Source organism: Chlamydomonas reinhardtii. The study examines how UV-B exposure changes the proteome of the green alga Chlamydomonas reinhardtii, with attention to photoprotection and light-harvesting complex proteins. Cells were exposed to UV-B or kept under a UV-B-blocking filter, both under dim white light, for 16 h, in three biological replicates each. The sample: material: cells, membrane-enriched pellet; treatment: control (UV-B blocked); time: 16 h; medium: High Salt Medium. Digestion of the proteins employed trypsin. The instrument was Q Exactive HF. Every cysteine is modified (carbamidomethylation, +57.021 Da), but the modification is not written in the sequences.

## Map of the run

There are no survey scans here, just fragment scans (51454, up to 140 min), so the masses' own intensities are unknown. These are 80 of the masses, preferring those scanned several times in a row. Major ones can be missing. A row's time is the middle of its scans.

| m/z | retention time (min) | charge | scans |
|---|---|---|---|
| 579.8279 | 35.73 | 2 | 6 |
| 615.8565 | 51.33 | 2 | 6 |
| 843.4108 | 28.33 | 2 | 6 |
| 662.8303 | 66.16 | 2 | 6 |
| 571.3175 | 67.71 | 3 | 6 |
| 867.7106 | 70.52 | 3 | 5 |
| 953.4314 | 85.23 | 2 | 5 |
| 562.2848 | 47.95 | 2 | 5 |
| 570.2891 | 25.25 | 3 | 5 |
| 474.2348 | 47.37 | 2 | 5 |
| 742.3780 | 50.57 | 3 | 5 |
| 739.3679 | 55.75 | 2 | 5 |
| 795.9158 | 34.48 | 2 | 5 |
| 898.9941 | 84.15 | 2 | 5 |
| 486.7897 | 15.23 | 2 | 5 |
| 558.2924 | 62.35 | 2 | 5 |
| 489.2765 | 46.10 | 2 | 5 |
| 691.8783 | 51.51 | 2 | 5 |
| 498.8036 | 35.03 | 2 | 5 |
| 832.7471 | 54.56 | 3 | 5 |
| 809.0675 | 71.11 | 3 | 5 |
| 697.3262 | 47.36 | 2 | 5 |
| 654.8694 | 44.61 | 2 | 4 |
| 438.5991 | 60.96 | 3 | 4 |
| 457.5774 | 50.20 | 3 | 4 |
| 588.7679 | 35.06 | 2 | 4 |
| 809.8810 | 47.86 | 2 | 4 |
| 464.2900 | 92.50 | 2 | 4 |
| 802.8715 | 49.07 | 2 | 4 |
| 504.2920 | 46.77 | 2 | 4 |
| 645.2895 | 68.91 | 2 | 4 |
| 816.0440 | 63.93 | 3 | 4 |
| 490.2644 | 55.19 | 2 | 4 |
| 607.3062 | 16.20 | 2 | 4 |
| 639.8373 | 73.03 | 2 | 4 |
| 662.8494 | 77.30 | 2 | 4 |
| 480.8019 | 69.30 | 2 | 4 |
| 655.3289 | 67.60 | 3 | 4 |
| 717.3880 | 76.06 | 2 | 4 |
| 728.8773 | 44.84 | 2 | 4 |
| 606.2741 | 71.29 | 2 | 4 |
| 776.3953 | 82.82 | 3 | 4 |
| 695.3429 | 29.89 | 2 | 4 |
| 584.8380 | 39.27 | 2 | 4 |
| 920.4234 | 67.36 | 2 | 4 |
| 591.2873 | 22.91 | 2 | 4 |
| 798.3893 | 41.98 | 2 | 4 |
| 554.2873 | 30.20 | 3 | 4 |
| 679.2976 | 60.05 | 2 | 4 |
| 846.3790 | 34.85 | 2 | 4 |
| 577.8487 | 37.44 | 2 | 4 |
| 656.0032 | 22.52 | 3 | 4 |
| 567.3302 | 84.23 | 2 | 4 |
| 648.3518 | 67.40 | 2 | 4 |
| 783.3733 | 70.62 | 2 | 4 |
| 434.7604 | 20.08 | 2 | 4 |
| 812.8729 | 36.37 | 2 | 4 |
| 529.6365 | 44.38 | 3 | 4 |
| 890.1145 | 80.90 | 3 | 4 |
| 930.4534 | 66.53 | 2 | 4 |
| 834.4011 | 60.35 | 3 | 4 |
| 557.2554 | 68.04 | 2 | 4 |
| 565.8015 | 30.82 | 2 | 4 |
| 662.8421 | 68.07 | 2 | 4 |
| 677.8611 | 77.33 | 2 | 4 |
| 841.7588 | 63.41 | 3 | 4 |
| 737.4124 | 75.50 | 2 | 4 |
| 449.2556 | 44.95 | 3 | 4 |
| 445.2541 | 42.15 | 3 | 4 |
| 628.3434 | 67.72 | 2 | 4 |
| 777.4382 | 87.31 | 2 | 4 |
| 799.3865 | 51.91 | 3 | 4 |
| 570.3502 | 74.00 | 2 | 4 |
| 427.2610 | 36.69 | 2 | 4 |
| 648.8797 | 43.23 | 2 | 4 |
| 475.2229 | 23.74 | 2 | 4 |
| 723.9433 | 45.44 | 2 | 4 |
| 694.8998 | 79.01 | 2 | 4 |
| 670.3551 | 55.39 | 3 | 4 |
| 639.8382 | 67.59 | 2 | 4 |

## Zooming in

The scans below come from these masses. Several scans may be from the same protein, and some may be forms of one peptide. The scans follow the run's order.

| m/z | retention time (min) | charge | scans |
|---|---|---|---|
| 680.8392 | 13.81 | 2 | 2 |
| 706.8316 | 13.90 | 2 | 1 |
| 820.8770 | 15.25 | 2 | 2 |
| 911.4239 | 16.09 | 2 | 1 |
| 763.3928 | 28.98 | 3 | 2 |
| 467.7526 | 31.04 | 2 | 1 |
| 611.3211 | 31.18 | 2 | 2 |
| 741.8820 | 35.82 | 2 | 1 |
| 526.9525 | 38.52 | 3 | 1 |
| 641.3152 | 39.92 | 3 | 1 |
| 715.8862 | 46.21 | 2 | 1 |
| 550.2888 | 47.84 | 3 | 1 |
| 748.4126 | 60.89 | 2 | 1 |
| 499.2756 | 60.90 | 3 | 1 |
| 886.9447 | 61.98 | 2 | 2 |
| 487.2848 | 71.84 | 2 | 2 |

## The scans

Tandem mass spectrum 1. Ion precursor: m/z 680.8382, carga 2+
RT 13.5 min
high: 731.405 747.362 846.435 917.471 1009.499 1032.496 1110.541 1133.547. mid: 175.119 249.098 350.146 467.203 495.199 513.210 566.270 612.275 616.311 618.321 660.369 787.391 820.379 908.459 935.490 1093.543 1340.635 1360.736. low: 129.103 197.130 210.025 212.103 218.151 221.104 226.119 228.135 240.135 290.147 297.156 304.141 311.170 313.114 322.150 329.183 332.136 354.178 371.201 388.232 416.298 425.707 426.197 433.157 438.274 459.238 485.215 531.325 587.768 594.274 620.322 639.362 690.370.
Putative IDs:
1. GGLTDADAEDLKR	0.99
Source protein: Uncharacterized protein (CHLRE_10g452450v5, A0A2K3DB95)
Matched peaks: {"y7+": 846.435, "y9+": 1032.496, "y8+": 917.471, "y6+": 731.405, "y10+": 1133.547, "y5+": 660.369, "y1+": 175.119, "y4+": 531.325, "y3+": 416.298, "b3+": 228.135, "b4+": 329.183, "b5-H2O+": 426.197, "y8++": 459.238, "b4-H2O+": 311.170}

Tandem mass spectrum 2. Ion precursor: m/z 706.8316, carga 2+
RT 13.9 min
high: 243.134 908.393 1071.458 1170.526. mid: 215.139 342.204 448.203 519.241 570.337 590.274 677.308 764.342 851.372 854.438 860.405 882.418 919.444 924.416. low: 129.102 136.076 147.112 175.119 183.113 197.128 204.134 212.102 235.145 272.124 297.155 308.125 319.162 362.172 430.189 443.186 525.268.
Putative IDs:
1. LEVYGSSSAAEDGK	0.99
Source protein: Uncharacterized protein (CHLRE_10g452450v5, A0A2K3DB95)
Matched peaks: {"y11+": 1071.458, "y10+": 908.393, "y12+": 1170.526, "b2+": 243.134, "y5+": 519.241, "a2+": 215.139, "y6+": 590.274, "y7+": 677.308, "y9+": 851.372, "y4+": 448.203, "y8+": 764.342, "b3+": 342.204, "y3+": 319.162, "y4-H2O+": 430.189, "imm Y": 136.076, "y1-H2O+": 129.102, "y2+": 204.134, "int. YGS": 308.125, "int. AAE": 272.124, "y1+": 147.112}

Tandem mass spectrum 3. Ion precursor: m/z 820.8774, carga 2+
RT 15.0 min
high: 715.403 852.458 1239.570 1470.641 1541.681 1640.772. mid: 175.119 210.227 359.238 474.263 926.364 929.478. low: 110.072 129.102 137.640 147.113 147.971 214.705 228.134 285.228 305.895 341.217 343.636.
Putative IDs:
1. VAGSEDDDHGALDIAR	0.99
Source protein: Uncharacterized protein (CHLRE_09g396438v5, A0A2K3DEL6)
Matched peaks: {"y14+": 1470.641, "y8+": 852.458, "y15+": 1541.681, "y7+": 715.403, "b9+": 926.364, "y3+": 359.238, "y4+": 474.263, "y1+": 175.119, "b3+": 228.134, "imm H": 110.072}

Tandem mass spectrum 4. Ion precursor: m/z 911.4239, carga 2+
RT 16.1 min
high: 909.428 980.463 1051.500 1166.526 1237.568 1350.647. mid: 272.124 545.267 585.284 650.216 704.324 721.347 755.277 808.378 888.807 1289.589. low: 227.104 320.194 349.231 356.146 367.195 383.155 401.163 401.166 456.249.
Putative IDs:
1. AEAEALADAATSPSSTSSR	0.99
Source protein: Uncharacterized protein (CHLRE_08g378750v5, A0A2K3DHV6)
Matched peaks: {"y13+": 1237.568, "y12+": 1166.526, "y10+": 980.463, "y11+": 1051.500, "y9+": 909.428, "y14+": 1350.647, "y7+": 721.347, "y8+": 808.378, "y7-NH3+": 704.324, "b3+": 272.124, "b6+": 585.284, "b4-H2O+": 383.155, "b4+": 401.166}

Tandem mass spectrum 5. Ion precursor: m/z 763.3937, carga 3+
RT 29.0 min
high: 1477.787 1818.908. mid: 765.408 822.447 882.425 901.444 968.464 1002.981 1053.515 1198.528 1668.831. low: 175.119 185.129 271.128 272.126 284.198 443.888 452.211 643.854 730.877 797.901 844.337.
Putative IDs:
1. IAVADPEDPAGRPLPGGGASGLDR	0.60
Source protein: Uncharacterized protein (CHLRE_08g378750v5, A0A2K3DHV6), if the peptide is right
Matched peaks: {"y16+": 1477.787, "y19+": 1818.908, "y21++": 1002.981, "y19-NH3++": 901.444, "y16-NH3++": 730.877, "b2+": 185.129, "y1+": 175.119, "b3+": 284.198}

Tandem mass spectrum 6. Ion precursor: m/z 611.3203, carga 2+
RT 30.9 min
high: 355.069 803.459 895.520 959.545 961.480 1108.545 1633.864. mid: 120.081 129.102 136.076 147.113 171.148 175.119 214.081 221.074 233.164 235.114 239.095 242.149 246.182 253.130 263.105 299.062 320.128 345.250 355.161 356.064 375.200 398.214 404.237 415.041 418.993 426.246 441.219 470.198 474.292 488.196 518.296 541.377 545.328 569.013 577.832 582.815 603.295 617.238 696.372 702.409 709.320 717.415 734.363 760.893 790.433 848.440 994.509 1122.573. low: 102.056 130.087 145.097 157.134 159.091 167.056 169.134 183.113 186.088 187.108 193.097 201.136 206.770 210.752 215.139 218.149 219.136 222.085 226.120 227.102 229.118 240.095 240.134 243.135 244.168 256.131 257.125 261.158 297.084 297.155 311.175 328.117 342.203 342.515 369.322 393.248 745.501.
Putative IDs:
1. LFDETAAEVVK	0.99
Source protein: Uncharacterized protein (CHLRE_10g452450v5, A0A2K3DB95)
Matched peaks: {"y9+": 961.480, "y10+": 1108.545, "y7+": 717.415, "a2+": 233.164, "imm F": 120.081, "y5+": 545.328, "y1-H2O+": 129.102, "y4+": 474.292, "y3+": 345.250, "y1+": 147.113, "y2+": 246.182, "b2+": 261.158, "y1-NH3+": 130.087, "imm E": 102.056}

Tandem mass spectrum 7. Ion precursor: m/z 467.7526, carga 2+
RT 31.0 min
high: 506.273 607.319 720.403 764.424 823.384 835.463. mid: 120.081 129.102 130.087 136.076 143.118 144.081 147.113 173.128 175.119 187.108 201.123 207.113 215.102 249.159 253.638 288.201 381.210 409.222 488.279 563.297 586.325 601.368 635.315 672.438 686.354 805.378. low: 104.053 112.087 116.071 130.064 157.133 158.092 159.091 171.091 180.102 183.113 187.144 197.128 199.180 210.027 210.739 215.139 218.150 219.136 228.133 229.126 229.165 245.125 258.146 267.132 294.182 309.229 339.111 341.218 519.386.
Putative IDs:
1. DVITPFSR	0.99
Source protein: Uncharacterized protein (CHLRE_09g396438v5, A0A2K3DEL6)
Matched peaks: {"y4+": 506.273, "y6+": 720.403, "y5+": 607.319, "y1+": 175.119, "a2+": 187.108, "imm F": 120.081, "b2+": 215.102, "y3+": 409.222, "y4++": 253.638, "y1-NH3+": 158.092, "y2-NH3+": 245.125, "imm R-NH3": 112.087}

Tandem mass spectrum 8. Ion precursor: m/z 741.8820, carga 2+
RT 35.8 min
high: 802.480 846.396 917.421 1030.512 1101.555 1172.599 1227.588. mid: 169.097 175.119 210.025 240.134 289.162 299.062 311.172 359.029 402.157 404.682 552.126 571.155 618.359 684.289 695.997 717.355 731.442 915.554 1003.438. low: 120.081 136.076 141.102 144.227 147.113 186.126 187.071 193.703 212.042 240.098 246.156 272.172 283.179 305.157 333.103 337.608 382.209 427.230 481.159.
Putative IDs:
1. AAPAAALAEAEAAEAR	0.99
Source protein: Uncharacterized protein (CHLRE_08g378750v5, A0A2K3DHV6)
Matched peaks: {"y11+": 1101.555, "y12+": 1172.599, "y10+": 1030.512, "y8+": 846.396, "y7+": 717.355, "b4+": 311.172, "b3+": 240.134, "y1+": 175.119, "int. AP": 169.097, "b5+": 382.209, "y2+": 246.156, "a4+": 283.179, "int. AP-CO": 141.102}

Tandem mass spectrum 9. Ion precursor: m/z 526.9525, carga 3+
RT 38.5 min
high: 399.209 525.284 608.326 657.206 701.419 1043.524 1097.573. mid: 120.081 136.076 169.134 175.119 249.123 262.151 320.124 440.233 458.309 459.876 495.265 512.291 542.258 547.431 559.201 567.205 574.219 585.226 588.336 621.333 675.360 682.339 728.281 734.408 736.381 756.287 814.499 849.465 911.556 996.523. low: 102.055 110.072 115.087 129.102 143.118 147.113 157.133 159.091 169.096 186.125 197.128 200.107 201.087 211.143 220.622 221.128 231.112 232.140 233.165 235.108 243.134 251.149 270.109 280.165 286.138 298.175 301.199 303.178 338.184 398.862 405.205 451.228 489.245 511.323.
Putative IDs:
1. VADPVTFLQPAHAGR	0.99
Source protein: Uncharacterized protein (CHLRE_09g396438v5, A0A2K3DEL6)
Matched peaks: {"y6+": 608.326, "y10+": 1097.573, "y9+": 996.523, "y8+": 849.465, "y7+": 736.381, "imm F": 120.081, "y1+": 175.119, "y4+": 440.233, "int. PVT": 298.175, "y3+": 303.178, "int. PVT-H2O": 280.165, "a2+": 143.118, "b3+": 286.138, "imm H": 110.072, "y2+": 232.140, "y4++": 220.622}
Further peaks fit a co-eluting peptide: AAPLLEQALK (2+), giving y1+ 147.113, y5+ 588.336, y6+ 701.419, y7+ 814.499, y8+ 911.556

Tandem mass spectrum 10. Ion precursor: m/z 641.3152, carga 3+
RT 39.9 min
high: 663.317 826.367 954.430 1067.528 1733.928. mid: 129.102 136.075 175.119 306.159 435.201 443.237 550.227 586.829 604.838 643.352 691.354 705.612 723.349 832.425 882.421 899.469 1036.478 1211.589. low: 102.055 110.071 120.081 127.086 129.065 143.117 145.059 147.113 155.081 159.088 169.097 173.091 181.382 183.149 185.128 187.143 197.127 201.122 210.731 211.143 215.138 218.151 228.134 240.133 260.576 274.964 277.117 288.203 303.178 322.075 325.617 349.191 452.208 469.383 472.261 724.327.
Putative IDs:
1. SGPLNEEKIQYLDEMR	0.99
Source protein: Uncharacterized protein (CHLRE_10g452450v5, A0A2K3DB95)
Matched peaks: {"y8+": 1067.528, "y6+": 826.367, "y7+": 954.430, "y5+": 663.317, "y4+": 550.227, "y3+": 435.201, "y1+": 175.119, "y2+": 306.159, "imm Y": 136.075, "int. PL-CO": 183.149, "b5-NH3+": 452.208, "int. PL": 211.143, "int. LN": 228.134, "int. GP": 155.081, "int. GP-CO": 127.086, "imm E": 102.055, "b2+": 145.059}

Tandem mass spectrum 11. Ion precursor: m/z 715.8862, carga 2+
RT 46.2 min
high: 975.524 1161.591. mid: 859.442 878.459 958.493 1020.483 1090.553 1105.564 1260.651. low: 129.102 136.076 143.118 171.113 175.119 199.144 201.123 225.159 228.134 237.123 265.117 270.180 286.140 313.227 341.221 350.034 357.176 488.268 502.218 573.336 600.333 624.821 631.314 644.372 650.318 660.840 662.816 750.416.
Putative IDs:
1. AVVADPAYAADVLR	0.99
Source protein: Uncharacterized protein (CHLRE_08g378750v5, A0A2K3DHV6)
Matched peaks: {"y9+": 975.524, "y11+": 1161.591, "y10+": 1090.553, "y12+": 1260.651, "y9-NH3+": 958.493, "y9++": 488.268, "y6+": 644.372, "b2+": 171.113, "int. VAD": 286.140, "b3+": 270.180, "y5+": 573.336, "a2+": 143.118, "int. VV": 199.144, "y1+": 175.119, "b4+": 341.221, "imm Y": 136.076, "int. AADV": 357.176}

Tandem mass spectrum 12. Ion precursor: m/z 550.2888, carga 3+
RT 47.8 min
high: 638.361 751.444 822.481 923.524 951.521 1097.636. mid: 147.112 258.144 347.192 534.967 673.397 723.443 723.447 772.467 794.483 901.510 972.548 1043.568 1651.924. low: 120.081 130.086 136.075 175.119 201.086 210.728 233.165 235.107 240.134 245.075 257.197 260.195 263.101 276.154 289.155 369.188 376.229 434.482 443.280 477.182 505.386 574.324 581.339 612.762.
Compared with scan 6, the neutral mass is about 427.22 Da heavier. Shifted by that mass: scan 6's y1+ to 574.324 (y5+ here), y2+ to 673.397 (y6+ here), y3+ to 772.467 (y7+ here), y4+ to 901.510 (y8+ here), y5+ to 972.548 (y9+ here).
Putative IDs:
1. LFDETAAEVVKEAAR	0.90
Source protein: Uncharacterized protein (CHLRE_10g452450v5, A0A2K3DB95)
Matched peaks: {"y8+": 901.510, "y9+": 972.548, "y7+": 772.467, "y6+": 673.397, "y5+": 574.324, "a2+": 233.165, "imm F": 120.081, "y1+": 175.119}

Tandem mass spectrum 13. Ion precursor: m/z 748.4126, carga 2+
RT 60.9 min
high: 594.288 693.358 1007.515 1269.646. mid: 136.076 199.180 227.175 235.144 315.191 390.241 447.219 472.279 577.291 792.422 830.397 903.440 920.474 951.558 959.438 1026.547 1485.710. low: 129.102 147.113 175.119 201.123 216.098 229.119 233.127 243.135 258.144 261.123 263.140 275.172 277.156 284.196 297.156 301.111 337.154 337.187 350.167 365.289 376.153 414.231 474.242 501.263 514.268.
Putative IDs:
1. LIYVSQVVFGDQK	0.99
Source protein: Uncharacterized protein (CHLRE_10g452450v5, A0A2K3DB95)
Matched peaks: {"y9+": 1007.515, "y11+": 1269.646, "y6+": 693.358, "y5+": 594.288, "y7+": 792.422, "b2+": 227.175, "y4+": 447.219, "a2+": 199.180, "b3+": 390.241, "y8+": 920.474, "int. YV-CO": 235.144, "imm Y": 136.076, "y2+": 275.172, "y2-NH3+": 258.144, "int. YV": 263.140, "int. SQ": 216.098, "y1+": 147.113, "y1-H2O+": 129.102, "int. IY": 277.156}

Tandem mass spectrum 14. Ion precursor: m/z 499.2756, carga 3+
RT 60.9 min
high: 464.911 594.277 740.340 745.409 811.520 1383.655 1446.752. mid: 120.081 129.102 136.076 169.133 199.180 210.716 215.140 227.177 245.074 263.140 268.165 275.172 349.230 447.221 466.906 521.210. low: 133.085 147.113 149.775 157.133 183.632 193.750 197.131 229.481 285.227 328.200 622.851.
Same neutral mass as scan 13, at another charge and at about the same time. Recurring here: that scan's b2+, y1+, y2+ and y4+.
Putative IDs:
1. LIYVSQVVFGDQK	0.90
Source protein: Uncharacterized protein (CHLRE_10g452450v5, A0A2K3DB95)
Matched peaks: {"y4+": 447.221, "imm F": 120.081, "a2+": 199.180, "y2+": 275.172, "imm Y": 136.076, "b2+": 227.177, "y1-H2O+": 129.102, "y1+": 147.113}

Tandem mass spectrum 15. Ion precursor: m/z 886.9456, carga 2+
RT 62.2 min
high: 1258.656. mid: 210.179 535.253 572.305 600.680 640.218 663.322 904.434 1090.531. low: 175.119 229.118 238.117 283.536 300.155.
Putative IDs:
1. LDAAGSPASVLQQLCDK	0.90
Source protein: Uncharacterized protein (CHLRE_10g452450v5, A0A2K3DB95)
Matched peaks: {"y11+": 1258.656, "y4+": 535.253, "y5+": 663.322, "y10-H2O++": 572.305, "b3+": 300.155, "b2+": 229.118}

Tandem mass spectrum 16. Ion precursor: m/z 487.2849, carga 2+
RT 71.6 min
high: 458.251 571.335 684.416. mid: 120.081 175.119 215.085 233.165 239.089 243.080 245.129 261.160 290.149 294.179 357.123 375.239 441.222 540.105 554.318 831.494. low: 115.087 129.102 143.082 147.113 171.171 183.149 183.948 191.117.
Putative IDs:
1. AAFLLPWR	0.99
Source protein: Uncharacterized protein (CHLRE_10g452450v5, A0A2K3DB95)
Matched peaks: {"y4+": 571.335, "y3+": 458.251, "y5+": 684.416, "y6+": 831.494, "y3-NH3+": 441.222, "imm F": 120.081, "y1+": 175.119, "b3+": 290.149, "int. FL-CO": 233.165, "int. FL": 261.160, "b2+": 143.082, "a2+": 115.087}

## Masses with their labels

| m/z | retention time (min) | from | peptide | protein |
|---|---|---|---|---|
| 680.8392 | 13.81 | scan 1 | GGLTDADAEDLKR | Uncharacterized protein (A0A2K3DB95) |
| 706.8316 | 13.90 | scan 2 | LEVYGSSSAAEDGK | Uncharacterized protein (A0A2K3DB95) |
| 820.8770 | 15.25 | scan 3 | VAGSEDDDHGALDIAR | Uncharacterized protein (A0A2K3DEL6) |
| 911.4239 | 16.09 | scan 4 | AEAEALADAATSPSSTSSR | Uncharacterized protein (A0A2K3DHV6) |
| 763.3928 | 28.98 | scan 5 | IAVADPEDPAGRPLPGGGASGLDR (uncertain) | Uncharacterized protein (A0A2K3DHV6), if the peptide is right |
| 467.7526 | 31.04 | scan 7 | DVITPFSR | Uncharacterized protein (A0A2K3DEL6) |
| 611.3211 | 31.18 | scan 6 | LFDETAAEVVK | Uncharacterized protein (A0A2K3DB95) |
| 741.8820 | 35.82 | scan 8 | AAPAAALAEAEAAEAR | Uncharacterized protein (A0A2K3DHV6) |
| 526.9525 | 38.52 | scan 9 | VADPVTFLQPAHAGR | Uncharacterized protein (A0A2K3DEL6) |
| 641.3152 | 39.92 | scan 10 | SGPLNEEKIQYLDEMR | Uncharacterized protein (A0A2K3DB95) |
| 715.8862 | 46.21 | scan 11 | AVVADPAYAADVLR | Uncharacterized protein (A0A2K3DHV6) |
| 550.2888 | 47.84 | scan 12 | LFDETAAEVVKEAAR | Uncharacterized protein (A0A2K3DB95) |
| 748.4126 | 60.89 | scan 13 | LIYVSQVVFGDQK | Uncharacterized protein (A0A2K3DB95) |
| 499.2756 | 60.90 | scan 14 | LIYVSQVVFGDQK | Uncharacterized protein (A0A2K3DB95) |
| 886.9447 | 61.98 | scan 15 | LDAAGSPASVLQQLCDK | Uncharacterized protein (A0A2K3DB95) |
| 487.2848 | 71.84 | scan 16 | AAFLLPWR | Uncharacterized protein (A0A2K3DB95) |

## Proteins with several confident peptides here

- Scans 1, 2, 6, 10, 12, 13, 14, 15 and 16: 8 peptides of Uncharacterized protein (CHLRE_10g452450v5, A0A2K3DB95). These scans cover residues 257-277, 329-343, 480-496, 527-539, 815-830 and 849-862 of its 1046 residues.
- Scans 3, 7 and 9: 3 peptides of Uncharacterized protein (CHLRE_09g396438v5, A0A2K3DEL6). These scans cover residues 29-36, 234-249 and 1024-1038 of its 1939 residues.
- Scans 4, 8 and 11: 3 peptides of Uncharacterized protein (CHLRE_08g378750v5, A0A2K3DHV6). These scans cover residues 281-294 and 583-617 of its 691 residues. Scan 5 may belong here too.